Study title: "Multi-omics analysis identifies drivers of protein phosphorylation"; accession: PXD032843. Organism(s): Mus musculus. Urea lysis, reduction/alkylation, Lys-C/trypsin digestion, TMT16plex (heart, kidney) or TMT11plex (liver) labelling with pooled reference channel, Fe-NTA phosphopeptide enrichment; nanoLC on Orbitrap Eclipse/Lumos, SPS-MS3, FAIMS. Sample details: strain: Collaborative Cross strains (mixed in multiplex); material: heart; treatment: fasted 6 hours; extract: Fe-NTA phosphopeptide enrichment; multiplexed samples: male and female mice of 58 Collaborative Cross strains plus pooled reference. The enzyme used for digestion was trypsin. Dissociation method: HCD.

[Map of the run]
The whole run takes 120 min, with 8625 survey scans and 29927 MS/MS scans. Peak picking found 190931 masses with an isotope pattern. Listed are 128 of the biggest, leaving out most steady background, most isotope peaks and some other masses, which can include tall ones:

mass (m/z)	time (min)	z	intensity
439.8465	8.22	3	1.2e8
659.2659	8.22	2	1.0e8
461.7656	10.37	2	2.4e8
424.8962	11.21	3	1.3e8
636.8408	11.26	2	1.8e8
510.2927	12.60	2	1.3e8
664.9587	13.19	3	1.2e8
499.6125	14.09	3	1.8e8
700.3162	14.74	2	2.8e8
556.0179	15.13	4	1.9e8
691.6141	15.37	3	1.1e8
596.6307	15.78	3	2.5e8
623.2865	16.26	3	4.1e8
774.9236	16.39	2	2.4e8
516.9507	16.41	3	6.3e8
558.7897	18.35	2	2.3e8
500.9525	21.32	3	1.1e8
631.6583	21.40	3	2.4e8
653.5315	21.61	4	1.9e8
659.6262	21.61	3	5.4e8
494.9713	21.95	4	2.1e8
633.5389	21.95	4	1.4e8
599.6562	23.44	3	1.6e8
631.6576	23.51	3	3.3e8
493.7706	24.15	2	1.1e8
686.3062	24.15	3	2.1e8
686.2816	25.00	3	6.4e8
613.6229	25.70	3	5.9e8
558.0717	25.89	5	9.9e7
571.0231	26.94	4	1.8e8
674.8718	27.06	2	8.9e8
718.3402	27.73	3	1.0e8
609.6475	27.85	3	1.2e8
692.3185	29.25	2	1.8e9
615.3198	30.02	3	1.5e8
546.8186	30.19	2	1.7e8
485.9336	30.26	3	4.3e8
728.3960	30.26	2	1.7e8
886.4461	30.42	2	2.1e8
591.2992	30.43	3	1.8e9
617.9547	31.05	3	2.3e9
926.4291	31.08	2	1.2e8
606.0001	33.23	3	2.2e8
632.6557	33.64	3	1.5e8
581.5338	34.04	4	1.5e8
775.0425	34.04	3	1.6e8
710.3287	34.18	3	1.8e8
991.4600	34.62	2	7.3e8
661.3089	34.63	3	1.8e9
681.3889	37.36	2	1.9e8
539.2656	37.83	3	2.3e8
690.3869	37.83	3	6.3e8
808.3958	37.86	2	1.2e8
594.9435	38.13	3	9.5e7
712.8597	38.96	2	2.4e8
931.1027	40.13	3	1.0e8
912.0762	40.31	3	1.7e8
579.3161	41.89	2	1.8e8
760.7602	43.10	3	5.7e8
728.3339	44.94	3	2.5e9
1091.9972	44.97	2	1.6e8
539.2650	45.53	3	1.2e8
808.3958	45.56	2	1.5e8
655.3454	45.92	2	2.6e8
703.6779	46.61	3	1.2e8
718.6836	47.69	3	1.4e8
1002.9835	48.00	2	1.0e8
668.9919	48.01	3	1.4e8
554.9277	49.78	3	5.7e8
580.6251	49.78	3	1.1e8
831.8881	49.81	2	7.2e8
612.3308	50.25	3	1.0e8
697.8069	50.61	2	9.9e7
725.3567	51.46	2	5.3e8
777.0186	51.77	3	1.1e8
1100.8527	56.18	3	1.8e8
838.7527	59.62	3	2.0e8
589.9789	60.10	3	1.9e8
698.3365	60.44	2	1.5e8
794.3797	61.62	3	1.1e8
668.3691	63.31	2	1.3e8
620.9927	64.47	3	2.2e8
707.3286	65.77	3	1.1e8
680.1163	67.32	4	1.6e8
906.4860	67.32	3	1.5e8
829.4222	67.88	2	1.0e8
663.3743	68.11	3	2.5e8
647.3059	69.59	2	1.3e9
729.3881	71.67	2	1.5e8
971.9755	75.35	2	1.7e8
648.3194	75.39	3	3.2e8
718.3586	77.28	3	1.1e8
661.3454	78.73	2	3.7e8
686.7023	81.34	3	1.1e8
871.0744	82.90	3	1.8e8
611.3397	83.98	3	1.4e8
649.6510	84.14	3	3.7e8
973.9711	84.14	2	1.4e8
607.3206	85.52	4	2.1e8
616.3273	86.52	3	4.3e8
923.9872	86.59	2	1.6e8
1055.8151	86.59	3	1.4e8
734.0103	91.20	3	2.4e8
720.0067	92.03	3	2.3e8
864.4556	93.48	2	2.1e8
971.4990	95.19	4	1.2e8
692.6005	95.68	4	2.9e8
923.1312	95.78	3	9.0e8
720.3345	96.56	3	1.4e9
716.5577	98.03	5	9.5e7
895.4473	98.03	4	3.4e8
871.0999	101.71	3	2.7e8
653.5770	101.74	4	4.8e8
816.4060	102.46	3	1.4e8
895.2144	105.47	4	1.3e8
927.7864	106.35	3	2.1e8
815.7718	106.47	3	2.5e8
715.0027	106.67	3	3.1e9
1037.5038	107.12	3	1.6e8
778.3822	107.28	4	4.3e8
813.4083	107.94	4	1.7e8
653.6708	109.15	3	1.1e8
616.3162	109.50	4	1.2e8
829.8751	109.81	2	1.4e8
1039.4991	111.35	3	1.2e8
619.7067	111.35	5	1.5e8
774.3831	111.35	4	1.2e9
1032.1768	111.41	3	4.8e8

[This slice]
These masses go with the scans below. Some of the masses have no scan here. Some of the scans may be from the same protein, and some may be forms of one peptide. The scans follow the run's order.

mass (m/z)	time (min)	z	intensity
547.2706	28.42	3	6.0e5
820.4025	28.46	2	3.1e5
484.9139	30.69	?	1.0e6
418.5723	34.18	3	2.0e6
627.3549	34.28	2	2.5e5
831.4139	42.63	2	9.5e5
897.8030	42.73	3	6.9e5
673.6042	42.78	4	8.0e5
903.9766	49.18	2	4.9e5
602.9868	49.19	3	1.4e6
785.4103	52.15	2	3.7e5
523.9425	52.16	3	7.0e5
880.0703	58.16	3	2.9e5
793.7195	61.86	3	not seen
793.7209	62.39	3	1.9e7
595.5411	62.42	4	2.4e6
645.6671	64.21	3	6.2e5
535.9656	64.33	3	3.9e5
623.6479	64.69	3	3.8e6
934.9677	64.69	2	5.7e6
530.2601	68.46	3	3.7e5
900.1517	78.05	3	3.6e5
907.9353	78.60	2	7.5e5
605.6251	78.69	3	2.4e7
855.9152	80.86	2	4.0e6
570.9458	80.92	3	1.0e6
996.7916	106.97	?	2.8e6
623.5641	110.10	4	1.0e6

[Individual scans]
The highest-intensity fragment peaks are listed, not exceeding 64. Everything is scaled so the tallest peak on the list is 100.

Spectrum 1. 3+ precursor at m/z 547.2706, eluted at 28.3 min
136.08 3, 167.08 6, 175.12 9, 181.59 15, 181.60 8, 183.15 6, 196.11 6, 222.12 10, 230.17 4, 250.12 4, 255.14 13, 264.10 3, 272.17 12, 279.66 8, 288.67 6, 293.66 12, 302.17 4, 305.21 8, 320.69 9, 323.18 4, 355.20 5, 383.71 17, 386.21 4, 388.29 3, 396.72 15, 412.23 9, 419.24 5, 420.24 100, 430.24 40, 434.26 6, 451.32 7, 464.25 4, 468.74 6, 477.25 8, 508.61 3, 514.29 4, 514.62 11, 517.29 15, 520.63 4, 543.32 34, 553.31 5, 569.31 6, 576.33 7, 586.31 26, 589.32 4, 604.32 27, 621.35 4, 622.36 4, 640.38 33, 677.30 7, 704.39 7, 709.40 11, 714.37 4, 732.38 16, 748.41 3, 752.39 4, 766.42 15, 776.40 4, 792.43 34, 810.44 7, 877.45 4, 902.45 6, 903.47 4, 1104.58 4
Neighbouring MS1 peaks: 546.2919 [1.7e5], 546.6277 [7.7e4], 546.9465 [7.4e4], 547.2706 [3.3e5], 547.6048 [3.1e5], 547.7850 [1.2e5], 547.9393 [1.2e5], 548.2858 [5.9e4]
Explained peaks: {"y1 +R": 175.12, "y2 +P": 272.17, "y4 +GT": 430.24, "y5 +L": 543.32, "y6 +P": 640.38, "y6^2": 320.69, "b1 +[TMTpro]-D": 420.24, "b2 +P": 517.29, "b3 +S": 604.32, "b4 +Q": 732.38, "y2-NH3": 255.14, "y4-H2O": 412.23, "y6-H2O": 622.36, "y7-H3PO4": 709.40, "y8-H3PO4": 810.44, "b3-H2O": 586.31, "b4-H2O": 714.37, "b6-H3PO4": 902.45, "a3": 576.33, "a4": 704.39, "tag ion": 305.21}
Putative IDs:
#1 [TMTpro]-DPSQTS[Phospho]PLGTPR (0.98)
Source protein: Pleckstrin homology domain-containing family A member 6 (Plekha6, Q7TQG1)

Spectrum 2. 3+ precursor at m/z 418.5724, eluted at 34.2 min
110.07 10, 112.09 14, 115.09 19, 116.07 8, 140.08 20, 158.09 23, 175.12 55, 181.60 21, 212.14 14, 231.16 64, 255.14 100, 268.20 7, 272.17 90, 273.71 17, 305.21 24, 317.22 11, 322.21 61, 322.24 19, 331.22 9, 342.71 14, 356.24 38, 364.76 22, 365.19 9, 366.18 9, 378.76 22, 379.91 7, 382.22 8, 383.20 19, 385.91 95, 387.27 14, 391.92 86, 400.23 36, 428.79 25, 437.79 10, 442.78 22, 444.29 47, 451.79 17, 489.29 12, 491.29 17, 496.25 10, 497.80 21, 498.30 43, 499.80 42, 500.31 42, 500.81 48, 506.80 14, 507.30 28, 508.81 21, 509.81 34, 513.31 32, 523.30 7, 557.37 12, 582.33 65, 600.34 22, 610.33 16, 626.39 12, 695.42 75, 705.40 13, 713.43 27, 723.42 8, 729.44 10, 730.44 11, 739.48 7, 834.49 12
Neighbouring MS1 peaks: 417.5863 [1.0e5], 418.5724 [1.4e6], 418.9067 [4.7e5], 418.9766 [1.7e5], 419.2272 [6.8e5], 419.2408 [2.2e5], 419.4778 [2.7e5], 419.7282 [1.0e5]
Explained peaks: {"y1 +R": 175.12, "y2 +P": 272.17, "y3 +Q": 400.23, "y4 +L": 513.31, "b1^2 +[TMTpro]-R": 231.16, "y1-NH3": 158.09, "y2-NH3": 255.14, "y3-H2O": 382.22, "y3-NH3": 383.20, "y5-H3PO4": 582.33, "y6-H3PO4": 695.42, "b2-NH3": 557.37, "b3-H3PO4^2": 322.21, "b4-H3PO4^2": 378.76, "b5-H3PO4^2": 442.78, "prec-H3PO4^3": 385.91, "Imm-R-NH3": 112.09, "tag ion": 305.21}
Putative IDs:
#1 [TMTpro]-RLS[Phospho]LQPR (0.99)
Source protein: Pleckstrin homology domain-containing family A member 6 (Plekha6, Q7TQG1)

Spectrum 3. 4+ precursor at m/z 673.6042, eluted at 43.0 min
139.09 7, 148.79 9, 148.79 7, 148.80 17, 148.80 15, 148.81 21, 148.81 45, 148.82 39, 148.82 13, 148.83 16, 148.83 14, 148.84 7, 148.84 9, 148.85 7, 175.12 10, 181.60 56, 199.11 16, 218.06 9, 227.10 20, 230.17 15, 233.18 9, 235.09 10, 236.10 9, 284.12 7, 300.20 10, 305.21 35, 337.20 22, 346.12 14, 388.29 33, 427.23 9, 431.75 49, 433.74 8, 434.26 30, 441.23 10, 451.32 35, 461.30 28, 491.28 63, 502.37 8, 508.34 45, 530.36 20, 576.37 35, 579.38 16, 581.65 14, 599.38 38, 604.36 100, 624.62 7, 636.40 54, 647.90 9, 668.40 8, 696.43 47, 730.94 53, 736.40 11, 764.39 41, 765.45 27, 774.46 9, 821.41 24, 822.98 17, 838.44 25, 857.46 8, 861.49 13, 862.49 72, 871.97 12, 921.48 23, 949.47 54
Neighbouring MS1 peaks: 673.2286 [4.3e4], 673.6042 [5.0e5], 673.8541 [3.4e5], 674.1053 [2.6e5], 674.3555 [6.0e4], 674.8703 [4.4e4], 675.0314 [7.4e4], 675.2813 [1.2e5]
Explained peaks: {"y1 +K[TMTpro]": 451.32, "y2 +G": 508.34, "y3 +A": 579.38, "y4 +G": 636.40, "y5 +E": 765.45, "y6 +P": 862.49, "y6^2": 431.75, "y7^2 +K[TMTpro]": 647.90, "y8^2 +P": 696.43, "y11^2 +PSS[Phospho]": 871.97, "y11^3": 581.65, "b1 +[TMTpro]-E": 434.26, "b2 +G": 491.28, "b3 +L": 604.36, "b4 +C[Carbamidomethyl]": 764.39, "b5 +G": 821.41, "b6 +Q": 949.47, "y9-H3PO4^2": 730.94, "y10-H3PO4^2": 774.46, "y11-H3PO4^2": 822.98, "a3": 576.37, "a4": 736.40, "a6": 921.48, "int(PE-CO)": 199.11, "int(C[Carbamidomethyl]G)": 218.06, "int(PE)": 227.10, "int(PEG)": 284.12, "int(C[Carbamidomethyl]GQ)": 346.12, "int(PK[TMTpro]-CO)": 502.37, "int(PK[TMTpro])": 530.36, "tag ion": 305.21}
Putative IDs:
#1 [TMTpro]-EGLC[Carbamidomethyl]GQPSS[Phospho]PK[TMTpro]PEGAGK[TMTpro] (0.95)
Source protein: TNFAIP3-interacting protein 1 (Tnip1, Q9WUU8)

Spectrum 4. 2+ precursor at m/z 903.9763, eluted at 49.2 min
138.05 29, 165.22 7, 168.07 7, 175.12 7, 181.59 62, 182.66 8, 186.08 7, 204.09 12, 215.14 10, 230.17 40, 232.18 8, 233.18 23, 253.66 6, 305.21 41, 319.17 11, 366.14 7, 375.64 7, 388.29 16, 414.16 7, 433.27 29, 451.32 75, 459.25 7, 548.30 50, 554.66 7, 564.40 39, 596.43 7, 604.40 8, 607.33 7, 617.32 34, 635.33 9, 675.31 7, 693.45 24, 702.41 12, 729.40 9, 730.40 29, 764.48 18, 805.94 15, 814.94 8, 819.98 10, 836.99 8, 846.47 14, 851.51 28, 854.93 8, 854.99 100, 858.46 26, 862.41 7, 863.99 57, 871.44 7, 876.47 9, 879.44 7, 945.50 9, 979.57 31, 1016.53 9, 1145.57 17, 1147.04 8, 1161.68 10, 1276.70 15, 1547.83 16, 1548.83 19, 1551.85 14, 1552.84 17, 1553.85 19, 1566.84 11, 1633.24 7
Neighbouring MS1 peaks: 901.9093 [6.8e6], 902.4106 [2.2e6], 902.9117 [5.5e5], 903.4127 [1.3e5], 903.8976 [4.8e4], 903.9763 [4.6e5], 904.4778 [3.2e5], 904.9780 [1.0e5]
Explained peaks: {"y1 +K[TMTpro]": 451.32, "y2 +L": 564.40, "y3 +E": 693.45, "y4 +A": 764.48, "y5 +S": 851.51, "y6 +Q": 979.57, "b1 +[TMTpro]-Q": 433.27, "b2 +D": 548.30, "y8-H3PO4": 1161.68, "y9-H3PO4": 1276.70, "b3-H3PO4": 617.32, "b4-H3PO4": 730.40, "b5-H3PO4": 858.46, "b6-H3PO4": 945.50, "b7-H3PO4": 1016.53, "b8-H3PO4": 1145.57, "prec-H3PO4^2": 854.99, "tag ion": 305.21}
Putative IDs:
#1 [TMTpro]-QDS[Phospho]IQSAELK[TMTpro] (0.98)
Source protein: Isoform 3 of Fibroblast growth factor 13 (Fgf13, P70377-3) (or a close relative)

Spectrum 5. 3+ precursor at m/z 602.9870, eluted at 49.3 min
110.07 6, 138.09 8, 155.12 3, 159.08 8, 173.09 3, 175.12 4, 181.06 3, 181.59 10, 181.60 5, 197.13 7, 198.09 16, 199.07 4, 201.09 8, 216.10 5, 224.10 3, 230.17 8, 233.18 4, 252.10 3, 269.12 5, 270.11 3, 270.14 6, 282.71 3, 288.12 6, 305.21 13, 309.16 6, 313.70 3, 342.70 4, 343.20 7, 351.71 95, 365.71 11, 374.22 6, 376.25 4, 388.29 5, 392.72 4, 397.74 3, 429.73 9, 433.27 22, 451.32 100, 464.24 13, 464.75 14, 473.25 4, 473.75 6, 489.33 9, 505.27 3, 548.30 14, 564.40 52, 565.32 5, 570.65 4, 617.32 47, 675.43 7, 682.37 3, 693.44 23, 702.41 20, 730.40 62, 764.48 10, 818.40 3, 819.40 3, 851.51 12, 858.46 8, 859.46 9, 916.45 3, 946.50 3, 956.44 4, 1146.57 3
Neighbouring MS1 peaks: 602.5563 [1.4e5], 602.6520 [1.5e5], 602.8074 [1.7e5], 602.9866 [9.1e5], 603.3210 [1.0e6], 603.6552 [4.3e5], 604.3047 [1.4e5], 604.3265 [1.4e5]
The same neutral mass as scan 4, in a different charge state and at about the same time. Shared peaks include that scan's b1, b2, y1, y2, y3, y4 and y5.
Explained peaks: {"y1 +K[TMTpro]": 451.32, "y2 +L": 564.40, "y2^2": 282.71, "y3 +E": 693.44, "y4 +A": 764.48, "y5 +S": 851.51, "b1 +[TMTpro]-Q": 433.27, "b2 +D": 548.30, "b5 +S[Phospho]IQ": 956.44, "y3-H2O": 675.43, "b3-H3PO4": 617.32, "b4-H3PO4": 730.40, "b5-H3PO4": 858.46, "int(SA)": 159.08, "int(AE-CO)": 173.09, "int(QS-H2O)": 198.09, "int(AE)": 201.09, "int(QS)": 216.10, "int(SAE-H2O)": 270.11, "int(SAE)": 288.12, "tag ion": 305.21}
Putative IDs:
#1 [TMTpro]-QDS[Phospho]IQSAELK[TMTpro] (0.99)
Source protein: Isoform 3 of Fibroblast growth factor 13 (Fgf13, P70377-3) (or a close relative)

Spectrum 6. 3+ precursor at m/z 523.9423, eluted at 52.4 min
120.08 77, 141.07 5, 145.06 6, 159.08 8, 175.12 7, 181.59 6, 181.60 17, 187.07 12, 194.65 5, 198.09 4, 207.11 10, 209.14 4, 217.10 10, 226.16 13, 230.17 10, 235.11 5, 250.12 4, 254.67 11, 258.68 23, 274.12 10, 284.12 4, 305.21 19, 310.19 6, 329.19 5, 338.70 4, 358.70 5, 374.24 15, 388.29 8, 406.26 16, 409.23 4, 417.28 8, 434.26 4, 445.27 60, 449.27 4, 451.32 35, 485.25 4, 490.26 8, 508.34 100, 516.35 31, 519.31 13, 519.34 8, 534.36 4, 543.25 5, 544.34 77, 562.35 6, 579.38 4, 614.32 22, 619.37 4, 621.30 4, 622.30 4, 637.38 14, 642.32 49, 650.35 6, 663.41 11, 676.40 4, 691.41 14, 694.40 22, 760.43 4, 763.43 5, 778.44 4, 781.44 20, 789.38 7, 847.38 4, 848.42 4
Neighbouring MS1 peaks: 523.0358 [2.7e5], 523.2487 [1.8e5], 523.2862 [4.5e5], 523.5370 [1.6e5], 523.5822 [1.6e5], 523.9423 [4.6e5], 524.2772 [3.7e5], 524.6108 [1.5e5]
Explained peaks: {"y1 +K[TMTpro]": 451.32, "y1^2": 226.16, "y2 +G": 508.34, "y2^2": 254.67, "y3 +E": 637.38, "y4 +G": 694.40, "y5 +S": 781.44, "b2 +[TMTpro]-S[Phospho]A": 543.25, "b3 +V": 642.32, "b4 +F": 789.38, "y3-H2O": 619.37, "y3-H2O^2": 310.19, "y4-H2O": 676.40, "y4-H2O^2": 338.70, "y5-H2O": 763.43, "b2-H3PO4": 445.27, "b3-H3PO4": 544.34, "b4-H3PO4": 691.41, "b5-H3PO4": 778.44, "a3": 614.32, "int(SG)": 145.06, "int(GE-CO)": 159.08, "int(GE)": 187.07, "int(FS-CO)": 207.11, "int(FS-H2O)": 217.10, "int(FS)": 235.11, "Imm-F": 120.08, "tag ion": 305.21}
Putative IDs:
#1 [TMTpro]-S[Phospho]AVFSGEGK[TMTpro] (0.99)
Source protein: Pleckstrin homology domain-containing family A member 6 (Plekha6, Q7TQG1)

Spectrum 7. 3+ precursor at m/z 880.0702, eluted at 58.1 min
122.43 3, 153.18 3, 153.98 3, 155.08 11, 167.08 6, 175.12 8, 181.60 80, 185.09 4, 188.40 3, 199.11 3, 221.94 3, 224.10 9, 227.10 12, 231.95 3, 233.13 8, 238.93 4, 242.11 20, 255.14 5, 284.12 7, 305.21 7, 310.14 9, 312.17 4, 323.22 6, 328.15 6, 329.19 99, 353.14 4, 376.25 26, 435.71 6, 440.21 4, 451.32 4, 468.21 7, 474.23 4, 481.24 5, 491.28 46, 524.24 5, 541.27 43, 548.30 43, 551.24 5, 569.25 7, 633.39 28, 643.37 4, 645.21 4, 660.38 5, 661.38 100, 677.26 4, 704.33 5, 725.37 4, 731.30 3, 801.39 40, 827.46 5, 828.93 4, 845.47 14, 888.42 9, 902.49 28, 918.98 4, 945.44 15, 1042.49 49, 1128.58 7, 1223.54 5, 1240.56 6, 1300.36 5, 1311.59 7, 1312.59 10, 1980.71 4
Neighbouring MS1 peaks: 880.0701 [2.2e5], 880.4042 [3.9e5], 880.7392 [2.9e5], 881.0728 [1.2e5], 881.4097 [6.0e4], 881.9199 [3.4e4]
Explained peaks: {"y1 +R": 175.12, "y3 +GP": 329.19, "y5 +PD": 541.27, "y6 +Y": 704.33, "y7 +P": 801.39, "y8 +S": 888.42, "y9 +G": 945.44, "y10 +P": 1042.49, "b1 +[TMTpro]-A": 376.25, "b2 +N[Deamidated]": 491.28, "b3 +G": 548.30, "b4 +L": 661.38, "y2-NH3": 255.14, "y3-NH3": 312.17, "y5-NH3": 524.24, "y8-H2O^2": 435.71, "y12-H2O": 1240.56, "y13-H2O": 1311.59, "b4-H2O": 643.37, "b6-H3PO4": 827.46, "a4": 633.39, "int(GP)": 155.08, "int(SP-H2O)": 167.08, "int(SP)": 185.09, "int(PE-CO)": 199.11, "int(PGS-H2O)": 224.10, "int(PE)": 227.10, "int(PGS)": 242.11, "int(GPE)": 284.12, "int(PET-H2O)": 310.14, "int(PET)": 328.15, "tag ion": 305.21, "y13-H2O 13C": 1312.59}
Putative IDs:
#1 [TMTpro]-AN[Deamidated]GLPS[Phospho]GPETASEPGSPYPDGPR (0.90)
Source protein: Pleckstrin homology domain-containing family A member 6 (Plekha6, Q7TQG1)

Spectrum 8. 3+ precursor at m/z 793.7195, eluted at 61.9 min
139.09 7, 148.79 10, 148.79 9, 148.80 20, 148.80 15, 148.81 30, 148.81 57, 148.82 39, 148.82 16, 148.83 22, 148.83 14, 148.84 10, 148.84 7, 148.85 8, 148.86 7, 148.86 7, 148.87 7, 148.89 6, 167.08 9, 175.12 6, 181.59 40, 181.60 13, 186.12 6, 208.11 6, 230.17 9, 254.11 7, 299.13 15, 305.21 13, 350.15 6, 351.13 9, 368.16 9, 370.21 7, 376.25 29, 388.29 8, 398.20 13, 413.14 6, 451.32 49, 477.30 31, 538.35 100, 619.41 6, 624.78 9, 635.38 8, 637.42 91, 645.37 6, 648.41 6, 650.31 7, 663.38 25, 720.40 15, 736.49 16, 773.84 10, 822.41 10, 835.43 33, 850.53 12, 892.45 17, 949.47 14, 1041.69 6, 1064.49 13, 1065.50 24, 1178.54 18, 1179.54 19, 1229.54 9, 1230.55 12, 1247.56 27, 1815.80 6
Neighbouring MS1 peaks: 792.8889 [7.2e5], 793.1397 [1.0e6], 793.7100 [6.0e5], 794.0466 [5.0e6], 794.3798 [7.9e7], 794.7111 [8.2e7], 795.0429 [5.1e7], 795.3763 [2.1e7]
Explained peaks: {"y1 +K[TMTpro]": 451.32, "y2 +S": 538.35, "y3 +V": 637.42, "y4 +V": 736.49, "y5 +N": 850.53, "b1 +[TMTpro]-A": 376.25, "b2 +T": 477.30, "b3 +W": 663.38, "b4 +G": 720.40, "b5 +D": 835.43, "b6 +G": 892.45, "b7 +G": 949.47, "b8 +D": 1064.49, "b9 +N": 1178.54, "y3-H2O": 619.41, "b3-H2O": 645.37, "b10-H3PO4": 1247.56, "a3": 635.38, "int(PSN)": 299.13, "int(PSNV)": 398.20, "tag ion": 305.21, "b9 13C": 1179.54}
Putative IDs:
#1 [TMTpro]-ATWGDGGDNS[Phospho]PSNVVSK[TMTpro] (0.70)
#2 [TMTpro]-ATWGDGGDNSPS[Phospho]NVVSK[TMTpro] (0.30)
Source protein: Synaptosomal-associated protein 23 (Snap23, O09044)

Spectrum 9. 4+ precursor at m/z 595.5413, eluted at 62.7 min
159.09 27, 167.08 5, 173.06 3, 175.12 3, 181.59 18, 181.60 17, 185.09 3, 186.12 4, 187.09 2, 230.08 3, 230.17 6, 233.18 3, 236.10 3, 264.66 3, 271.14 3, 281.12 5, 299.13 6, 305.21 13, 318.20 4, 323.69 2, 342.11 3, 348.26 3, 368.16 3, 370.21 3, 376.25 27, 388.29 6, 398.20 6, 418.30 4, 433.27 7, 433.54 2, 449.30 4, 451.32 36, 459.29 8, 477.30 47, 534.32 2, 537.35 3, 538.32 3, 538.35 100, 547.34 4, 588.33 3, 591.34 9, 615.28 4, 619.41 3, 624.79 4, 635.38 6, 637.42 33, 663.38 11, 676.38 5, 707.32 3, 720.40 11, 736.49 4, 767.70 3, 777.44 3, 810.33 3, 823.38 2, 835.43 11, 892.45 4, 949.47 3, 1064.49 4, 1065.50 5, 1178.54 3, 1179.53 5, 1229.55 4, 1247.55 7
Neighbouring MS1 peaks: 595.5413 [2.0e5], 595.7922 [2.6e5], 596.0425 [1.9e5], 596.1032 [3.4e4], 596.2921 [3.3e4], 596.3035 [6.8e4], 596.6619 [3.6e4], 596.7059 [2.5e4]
Explained peaks: {"y1 +K[TMTpro]": 451.32, "y2 +S": 538.35, "y3 +V": 637.42, "y4 +V": 736.49, "b1 +[TMTpro]-A": 376.25, "b2 +T": 477.30, "b3 +W": 663.38, "b4 +G": 720.40, "b5 +D": 835.43, "b6 +G": 892.45, "b7 +G": 949.47, "b8 +D": 1064.49, "b9 +N": 1178.54, "y3-H2O": 619.41, "b2-H2O": 459.29, "b10-H3PO4": 1247.55, "a1": 348.26, "a2": 449.30, "a3": 635.38, "int(PS-H2O)": 167.08, "int(GD)": 173.06, "int(PS)": 185.09, "int(DN)": 230.08, "int(PSN-H2O)": 281.12, "int(PSN)": 299.13, "int(PSNV)": 398.20, "Imm-W": 159.09, "tag ion": 305.21, "b8 13C": 1065.50}
Putative IDs:
#1 [TMTpro]-ATWGDGGDNS[Phospho]PSNVVSK[TMTpro] (0.90)
#2 [TMTpro]-ATWGDGGDNSPS[Phospho]NVVSK[TMTpro] (0.10)
Source protein: Synaptosomal-associated protein 23 (Snap23, O09044)

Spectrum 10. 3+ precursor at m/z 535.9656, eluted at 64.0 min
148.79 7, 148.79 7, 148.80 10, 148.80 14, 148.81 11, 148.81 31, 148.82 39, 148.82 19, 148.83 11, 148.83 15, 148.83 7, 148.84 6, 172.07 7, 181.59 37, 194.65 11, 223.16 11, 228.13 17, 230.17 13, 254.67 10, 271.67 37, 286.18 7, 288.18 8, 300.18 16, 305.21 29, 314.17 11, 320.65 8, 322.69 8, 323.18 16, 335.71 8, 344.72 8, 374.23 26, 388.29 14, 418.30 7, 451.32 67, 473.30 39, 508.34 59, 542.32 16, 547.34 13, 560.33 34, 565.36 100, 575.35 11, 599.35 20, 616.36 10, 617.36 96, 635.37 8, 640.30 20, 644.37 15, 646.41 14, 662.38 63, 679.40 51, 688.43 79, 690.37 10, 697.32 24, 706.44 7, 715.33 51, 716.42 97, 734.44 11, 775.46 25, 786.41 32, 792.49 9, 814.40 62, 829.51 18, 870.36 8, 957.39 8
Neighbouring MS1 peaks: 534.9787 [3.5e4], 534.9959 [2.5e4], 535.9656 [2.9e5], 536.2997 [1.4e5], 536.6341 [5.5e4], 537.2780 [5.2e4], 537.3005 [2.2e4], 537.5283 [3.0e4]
Explained peaks: {"y1 +K[TMTpro]": 451.32, "y2 +G": 508.34, "y2^2": 254.67, "y3 +G": 565.36, "y4 +N": 679.40, "y5 +L": 792.49, "b4": 715.33, "b5 +V": 814.40, "y4-NH3": 662.38, "y5-NH3": 775.46, "b2-H3PO4": 473.30, "b3-H3PO4": 560.33, "b3-H2O": 640.30, "b4-H3PO4": 617.36, "b4-H2O": 697.32, "b5-H3PO4": 716.42, "b6-H3PO4": 829.51, "a5": 786.41, "int(NG)": 172.07, "int(LN)": 228.13, "tag ion": 305.21}
Putative IDs:
#1 [TMTpro]-S[Phospho]VSGVLNGGK[TMTpro] (0.99)
Source protein: Isoform 3 of Fibroblast growth factor 13 (Fgf13, P70377-3) (or a close relative)

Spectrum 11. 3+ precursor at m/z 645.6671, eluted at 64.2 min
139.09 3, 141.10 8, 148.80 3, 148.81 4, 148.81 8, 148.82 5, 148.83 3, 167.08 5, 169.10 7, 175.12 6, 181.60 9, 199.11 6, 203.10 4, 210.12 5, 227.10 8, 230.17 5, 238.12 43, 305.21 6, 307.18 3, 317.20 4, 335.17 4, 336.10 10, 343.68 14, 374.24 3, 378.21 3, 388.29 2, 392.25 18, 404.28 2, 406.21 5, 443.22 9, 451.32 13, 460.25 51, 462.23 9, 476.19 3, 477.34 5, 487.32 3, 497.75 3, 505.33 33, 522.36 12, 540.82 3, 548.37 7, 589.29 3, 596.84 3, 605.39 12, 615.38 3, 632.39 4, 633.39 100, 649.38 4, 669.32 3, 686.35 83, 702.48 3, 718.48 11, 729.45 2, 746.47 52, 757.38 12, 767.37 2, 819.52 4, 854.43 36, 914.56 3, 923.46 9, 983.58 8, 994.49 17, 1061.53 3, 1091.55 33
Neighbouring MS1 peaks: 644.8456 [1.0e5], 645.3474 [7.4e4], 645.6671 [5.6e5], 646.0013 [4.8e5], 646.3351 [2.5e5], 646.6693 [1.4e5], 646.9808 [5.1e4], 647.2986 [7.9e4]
Explained peaks: {"y1 +R": 175.12, "y4 +PST": 460.25, "y5 +E": 589.29, "y6 +P": 686.35, "y6^2": 343.68, "y7 +A": 757.38, "y8 +P": 854.43, "b1 +[TMTpro]-S": 392.25, "b2 +L": 505.33, "b3 +Q": 633.39, "b4 +L": 746.47, "b6 +PA": 914.56, "y4-NH3": 443.22, "y6-NH3": 669.32, "y9-H3PO4": 923.46, "y9-H3PO4^2": 462.23, "y10-H3PO4": 994.49, "y10-H3PO4^2": 497.75, "y11-H3PO4": 1091.55, "b2-H2O": 487.32, "b3-H2O": 615.38, "b4-NH3": 729.45, "b7-H3PO4": 983.58, "a2": 477.34, "a3": 605.39, "a4": 718.48, "int(PA-CO)": 141.10, "int(PA)": 169.10, "int(PE-CO)": 199.11, "int(PE)": 227.10, "int(PAS[Phospho])": 336.10, "tag ion": 305.21}
Putative IDs:
#1 [TMTpro]-SLQLPAS[Phospho]PAPEPSTR (0.99)
Source protein: Pleckstrin homology domain-containing family A member 6 (Plekha6, Q7TQG1)

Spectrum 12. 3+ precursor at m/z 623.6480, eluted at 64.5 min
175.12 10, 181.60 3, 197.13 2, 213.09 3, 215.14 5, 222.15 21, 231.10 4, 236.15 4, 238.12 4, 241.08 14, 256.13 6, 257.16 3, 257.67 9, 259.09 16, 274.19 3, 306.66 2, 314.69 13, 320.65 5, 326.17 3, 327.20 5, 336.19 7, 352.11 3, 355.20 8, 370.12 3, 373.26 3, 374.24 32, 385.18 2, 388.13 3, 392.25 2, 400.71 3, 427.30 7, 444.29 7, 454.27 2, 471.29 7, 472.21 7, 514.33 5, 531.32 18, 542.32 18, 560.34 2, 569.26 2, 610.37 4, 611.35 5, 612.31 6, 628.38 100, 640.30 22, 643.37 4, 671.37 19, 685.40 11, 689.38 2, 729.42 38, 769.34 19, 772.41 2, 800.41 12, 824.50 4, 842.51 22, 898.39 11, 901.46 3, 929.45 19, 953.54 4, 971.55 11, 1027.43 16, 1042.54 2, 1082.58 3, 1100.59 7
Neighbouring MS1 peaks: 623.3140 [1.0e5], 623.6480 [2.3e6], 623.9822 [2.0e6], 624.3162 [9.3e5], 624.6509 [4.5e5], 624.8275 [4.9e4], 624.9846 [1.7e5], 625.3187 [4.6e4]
Explained peaks: {"y1 +R": 175.12, "y2 +V": 274.19, "y3 +V": 373.26, "y4 +A": 444.29, "y5 +S": 531.32, "y6 +P": 628.38, "y6^2": 314.69, "y7 +T": 729.42, "y8 +L": 842.51, "y9 +E": 971.55, "y10 +E": 1100.59, "b1 +[TMTpro]-S[Phospho]": 472.21, "b2 +P": 569.26, "b3 +A": 640.30, "b4 +E": 769.34, "b5 +E": 898.39, "b6 +E": 1027.43, "y2-NH3": 257.16, "y6-H2O": 610.37, "y6-NH3": 611.35, "y8-H2O": 824.50, "y9-H2O": 953.54, "y10-H2O": 1082.58, "b2-H3PO4": 471.29, "b3-H3PO4": 542.32, "b4-H3PO4": 671.37, "b5-H3PO4": 800.41, "b6-H3PO4": 929.45, "b7-H3PO4": 1042.54, "a3": 612.31, "int(LT-H2O)": 197.13, "int(LT)": 215.14, "int(EE-CO)": 231.10, "int(PSA-H2O)": 238.12, "int(EE-H2O)": 241.08, "int(PSA)": 256.13, "int(EE)": 259.09, "int(PSAV)": 355.20, "int(EEE-H2O)": 370.12, "int(EEE)": 388.13, "int(PSAVV)": 454.27}
Putative IDs:
#1 [TMTpro]-S[Phospho]PAEEELTPSAVVR (0.99)
Source protein: Pleckstrin homology domain-containing family A member 6 (Plekha6, Q7TQG1)

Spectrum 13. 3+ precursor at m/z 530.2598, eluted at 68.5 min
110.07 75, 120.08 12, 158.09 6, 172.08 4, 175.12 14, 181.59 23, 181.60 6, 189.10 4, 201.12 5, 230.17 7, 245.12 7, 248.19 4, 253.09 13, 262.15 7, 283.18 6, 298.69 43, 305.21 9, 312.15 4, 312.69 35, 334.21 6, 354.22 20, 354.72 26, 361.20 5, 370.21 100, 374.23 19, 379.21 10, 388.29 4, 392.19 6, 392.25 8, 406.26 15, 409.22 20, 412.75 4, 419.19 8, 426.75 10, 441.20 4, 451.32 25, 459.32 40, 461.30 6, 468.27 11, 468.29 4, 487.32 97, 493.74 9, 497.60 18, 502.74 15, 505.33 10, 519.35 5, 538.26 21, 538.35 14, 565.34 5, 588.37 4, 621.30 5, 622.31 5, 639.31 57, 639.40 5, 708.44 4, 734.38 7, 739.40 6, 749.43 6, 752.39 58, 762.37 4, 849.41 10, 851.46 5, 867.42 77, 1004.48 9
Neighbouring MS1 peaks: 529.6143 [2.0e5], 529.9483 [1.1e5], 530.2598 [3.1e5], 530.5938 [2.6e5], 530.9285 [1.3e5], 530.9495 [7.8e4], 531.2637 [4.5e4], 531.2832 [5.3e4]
Explained peaks: {"y1 +R": 175.12, "y2 +S": 262.15, "y3 +F": 409.22, "y4 +E": 538.26, "y5 +T": 639.31, "y6 +L": 752.39, "y7 +D": 867.42, "y8 +H": 1004.48, "y8^2": 502.74, "b4^2": 419.19, "y1-NH3": 158.09, "y2-NH3": 245.12, "y3-NH3": 392.19, "y5-H2O": 621.30, "y6-H2O": 734.38, "y7-H2O": 849.41, "y8-H2O^2": 493.74, "b2-H3PO4": 487.32, "b3-H3PO4^2": 312.69, "b4-H3PO4": 739.40, "b4-H3PO4^2": 370.21, "b5-H3PO4^2": 426.75, "prec-H3PO4^3": 497.60, "int(HD)": 253.09, "Imm-H": 110.07, "Imm-F": 120.08, "tag ion": 305.21}
Putative IDs:
#1 [TMTpro]-S[Phospho]LHDLTEFSR (0.99)
Source protein: Isoform 3 of Fibroblast growth factor 13 (Fgf13, P70377-3) (or a close relative)

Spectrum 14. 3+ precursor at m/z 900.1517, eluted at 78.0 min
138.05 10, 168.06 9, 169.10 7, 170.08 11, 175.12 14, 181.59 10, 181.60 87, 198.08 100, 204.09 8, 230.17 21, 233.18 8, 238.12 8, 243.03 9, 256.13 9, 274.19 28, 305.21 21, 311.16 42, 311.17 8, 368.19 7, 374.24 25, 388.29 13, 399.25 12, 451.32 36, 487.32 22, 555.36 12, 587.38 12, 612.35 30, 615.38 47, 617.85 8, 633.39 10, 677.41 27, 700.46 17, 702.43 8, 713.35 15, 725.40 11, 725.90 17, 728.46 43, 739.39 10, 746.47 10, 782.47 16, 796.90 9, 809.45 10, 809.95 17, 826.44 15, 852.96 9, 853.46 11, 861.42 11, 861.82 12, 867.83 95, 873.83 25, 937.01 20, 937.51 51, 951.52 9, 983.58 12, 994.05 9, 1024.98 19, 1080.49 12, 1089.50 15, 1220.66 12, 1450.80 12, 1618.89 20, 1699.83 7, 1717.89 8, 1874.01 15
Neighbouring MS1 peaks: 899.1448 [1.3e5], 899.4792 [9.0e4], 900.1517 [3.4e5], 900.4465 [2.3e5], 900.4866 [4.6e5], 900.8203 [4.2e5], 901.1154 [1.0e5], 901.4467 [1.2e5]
Explained peaks: {"y1 +K[TMTpro]": 451.32, "y4 +PAY": 782.47, "y8^2": 612.35, "y10^2 +PE": 725.40, "y12^2 +PA": 809.45, "y13^2 +S": 852.96, "y15^2 +PA": 937.01, "b3 +[TMTpro]-S[Phospho]LQ": 713.35, "b4 +L": 826.44, "b2-H3PO4": 487.32, "b3-H3PO4": 615.38, "b4-H3PO4": 728.46, "b7-H3PO4": 983.58, "b17-H3PO4^2": 994.05, "int(PAS-H2O)": 238.12, "int(PAS)": 256.13, "tag ion": 305.21, "y10^2 13C": 725.90, "y12^2 13C": 809.95, "y13^2 13C": 853.46}
Putative IDs:
#1 [TMTpro]-S[Phospho]LQLPASPAPEPSTRPAYK[TMTpro] (0.99)
Source protein: Pleckstrin homology domain-containing family A member 6 (Plekha6, Q7TQG1)

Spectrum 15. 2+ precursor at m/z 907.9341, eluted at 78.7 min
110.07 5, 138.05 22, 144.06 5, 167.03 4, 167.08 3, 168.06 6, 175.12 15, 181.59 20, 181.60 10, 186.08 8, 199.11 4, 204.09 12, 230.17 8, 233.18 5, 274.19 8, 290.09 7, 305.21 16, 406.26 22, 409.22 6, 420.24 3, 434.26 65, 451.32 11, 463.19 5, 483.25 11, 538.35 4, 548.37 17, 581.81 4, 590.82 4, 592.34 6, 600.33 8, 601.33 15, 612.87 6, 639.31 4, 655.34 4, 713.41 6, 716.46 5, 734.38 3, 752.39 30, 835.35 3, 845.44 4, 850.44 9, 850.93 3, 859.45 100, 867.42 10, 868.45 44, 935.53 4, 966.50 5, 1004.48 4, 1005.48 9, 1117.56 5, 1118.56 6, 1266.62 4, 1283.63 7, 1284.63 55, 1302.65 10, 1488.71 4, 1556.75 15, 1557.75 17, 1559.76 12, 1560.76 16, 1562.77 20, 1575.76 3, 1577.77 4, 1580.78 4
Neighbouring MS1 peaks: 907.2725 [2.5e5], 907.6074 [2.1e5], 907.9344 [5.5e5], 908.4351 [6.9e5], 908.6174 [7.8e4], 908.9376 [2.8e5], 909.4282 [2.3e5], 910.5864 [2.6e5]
Relative to scan 13, the neutral mass is about 226.10 Da heavier. Recurring here: scan 13's y1, y3, y5, y6, y7 and y8.
Explained peaks: {"y1 +R": 175.12, "y3 +FS": 409.22, "y5 +TE": 639.31, "y6 +L": 752.39, "y7 +D": 867.42, "y8 +H": 1004.48, "y9 +L": 1117.56, "b1 +[TMTpro]-E": 434.26, "y6-H2O": 734.38, "y11-H3PO4": 1283.63, "b3-H3PO4": 600.33, "b4-H3PO4": 713.41, "b6-H3PO4^2": 483.25, "a1": 406.26, "Imm-H": 110.07, "tag ion": 305.21, "y9 13C": 1118.56}
Putative IDs:
#1 [TMTpro]-EPS[Phospho]LHDLTEFSR (0.99)
Source protein: Isoform 3 of Fibroblast growth factor 13 (Fgf13, P70377-3) (or a close relative)

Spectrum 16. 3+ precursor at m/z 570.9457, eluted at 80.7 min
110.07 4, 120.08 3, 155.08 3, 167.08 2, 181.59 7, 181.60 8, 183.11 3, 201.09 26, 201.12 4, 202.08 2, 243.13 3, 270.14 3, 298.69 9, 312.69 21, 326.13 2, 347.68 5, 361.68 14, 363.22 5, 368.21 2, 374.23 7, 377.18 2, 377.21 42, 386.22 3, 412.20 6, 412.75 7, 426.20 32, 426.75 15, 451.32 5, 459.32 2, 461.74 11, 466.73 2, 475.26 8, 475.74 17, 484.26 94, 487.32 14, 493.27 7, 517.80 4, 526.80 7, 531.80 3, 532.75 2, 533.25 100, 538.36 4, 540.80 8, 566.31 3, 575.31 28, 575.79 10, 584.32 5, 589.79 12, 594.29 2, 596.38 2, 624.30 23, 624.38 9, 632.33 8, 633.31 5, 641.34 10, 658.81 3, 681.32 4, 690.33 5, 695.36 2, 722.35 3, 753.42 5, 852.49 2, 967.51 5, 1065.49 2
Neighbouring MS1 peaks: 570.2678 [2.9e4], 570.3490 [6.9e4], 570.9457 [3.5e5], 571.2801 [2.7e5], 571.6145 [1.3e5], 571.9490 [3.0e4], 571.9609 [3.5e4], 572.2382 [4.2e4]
Explained peaks: {"b3 +[TMTpro]-S[Phospho]IH": 722.35, "b3^2": 361.68, "b4^2 +E": 426.20, "b5^2 +V": 475.74, "b6 +D": 1065.49, "b7^2 +I": 589.79, "b8^2 +S": 633.31, "b9^2 +N": 690.33, "y2-H2O": 201.09, "b2-H3PO4": 487.32, "b3-H3PO4": 624.38, "b3-H3PO4^2": 312.69, "b4-H3PO4": 753.42, "b4-H3PO4^2": 377.21, "b5-H3PO4": 852.49, "b5-H3PO4^2": 426.75, "b5-H2O^2": 466.73, "b6-H3PO4": 967.51, "b6-H3PO4^2": 484.26, "b7-H3PO4^2": 540.80, "b8-H3PO4^2": 584.32, "b8-H2O^2": 624.30, "b9-H3PO4^2": 641.34, "b9-H2O^2": 681.32, "int(IS-H2O)": 183.11, "int(IS)": 201.12, "int(SN)": 202.08, "int(LE)": 243.13, "Imm-H": 110.07}
Putative IDs:
#1 [TMTpro]-S[Phospho]IHEVDISNLEA (0.99)
Source protein: Pleckstrin homology domain-containing family A member 6 (Plekha6, Q7TQG1)

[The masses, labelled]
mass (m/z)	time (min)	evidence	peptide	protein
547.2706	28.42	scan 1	[TMTpro]-DPSQTS[Phospho]PLGTPR	Plekha6
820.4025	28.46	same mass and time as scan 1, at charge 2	[TMTpro]-DPSQTS[Phospho]PLGTPR	Plekha6
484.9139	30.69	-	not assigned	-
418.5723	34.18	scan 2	[TMTpro]-RLS[Phospho]LQPR	Plekha6
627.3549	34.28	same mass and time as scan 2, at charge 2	[TMTpro]-RLS[Phospho]LQPR	Plekha6
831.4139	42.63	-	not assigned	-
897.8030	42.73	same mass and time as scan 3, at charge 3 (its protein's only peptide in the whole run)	[TMTpro]-EGLC[Carbamidomethyl]GQPSS[Phospho]PK[TMTpro]PEGAGK[TMTpro]	Tnip1 (rests on one peptide)
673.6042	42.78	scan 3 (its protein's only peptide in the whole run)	[TMTpro]-EGLC[Carbamidomethyl]GQPSS[Phospho]PK[TMTpro]PEGAGK[TMTpro]	Tnip1 (rests on one peptide)
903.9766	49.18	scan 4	[TMTpro]-QDS[Phospho]IQSAELK[TMTpro]	Fgf13 (or a close relative)
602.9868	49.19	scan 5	[TMTpro]-QDS[Phospho]IQSAELK[TMTpro]	Fgf13 (or a close relative)
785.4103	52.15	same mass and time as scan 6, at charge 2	[TMTpro]-S[Phospho]AVFSGEGK[TMTpro]	Plekha6
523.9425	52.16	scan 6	[TMTpro]-S[Phospho]AVFSGEGK[TMTpro]	Plekha6
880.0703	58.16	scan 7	[TMTpro]-AN[Deamidated]GLPS[Phospho]GPETASEPGSPYPDGPR	Plekha6
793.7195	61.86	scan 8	[TMTpro]-ATWGDGGDNS[Phospho]PSNVVSK[TMTpro] (site uncertain)	Snap23
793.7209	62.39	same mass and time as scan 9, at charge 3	[TMTpro]-ATWGDGGDNS[Phospho]PSNVVSK[TMTpro] (site uncertain)	Snap23
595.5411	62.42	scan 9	[TMTpro]-ATWGDGGDNS[Phospho]PSNVVSK[TMTpro] (site uncertain)	Snap23
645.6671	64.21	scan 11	[TMTpro]-SLQLPAS[Phospho]PAPEPSTR	Plekha6
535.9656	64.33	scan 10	[TMTpro]-S[Phospho]VSGVLNGGK[TMTpro]	Fgf13 (or a close relative)
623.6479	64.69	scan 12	[TMTpro]-S[Phospho]PAEEELTPSAVVR	Plekha6
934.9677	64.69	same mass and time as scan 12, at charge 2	[TMTpro]-S[Phospho]PAEEELTPSAVVR	Plekha6
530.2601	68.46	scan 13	[TMTpro]-S[Phospho]LHDLTEFSR	Fgf13 (or a close relative)
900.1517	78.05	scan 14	[TMTpro]-S[Phospho]LQLPASPAPEPSTRPAYK[TMTpro]	Plekha6
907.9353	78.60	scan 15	[TMTpro]-EPS[Phospho]LHDLTEFSR	Fgf13 (or a close relative)
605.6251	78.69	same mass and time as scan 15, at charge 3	[TMTpro]-EPS[Phospho]LHDLTEFSR	Fgf13 (or a close relative)
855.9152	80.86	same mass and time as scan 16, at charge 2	[TMTpro]-S[Phospho]IHEVDISNLEA	Plekha6
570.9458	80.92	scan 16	[TMTpro]-S[Phospho]IHEVDISNLEA	Plekha6
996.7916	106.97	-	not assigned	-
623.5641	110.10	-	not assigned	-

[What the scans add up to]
- Scans 1, 2, 6, 7, 11, 12, 14 and 16: 8 peptides of Pleckstrin homology domain-containing family A member 6 (Plekha6, Q7TQG1). These scans cover residues 236-258, 446-452, 859-870, 901-914, 933-941, 967-985 and 992-1003 of its 1173 residues.
- Scans 4, 5, 10, 13 and 15: 4 peptides of Isoform 3 of Fibroblast growth factor 13 (Fgf13, P70377-3). These scans cover residues 33-42, 216-227 and 238-247 of its 255 residues. Each could also come from a close relative.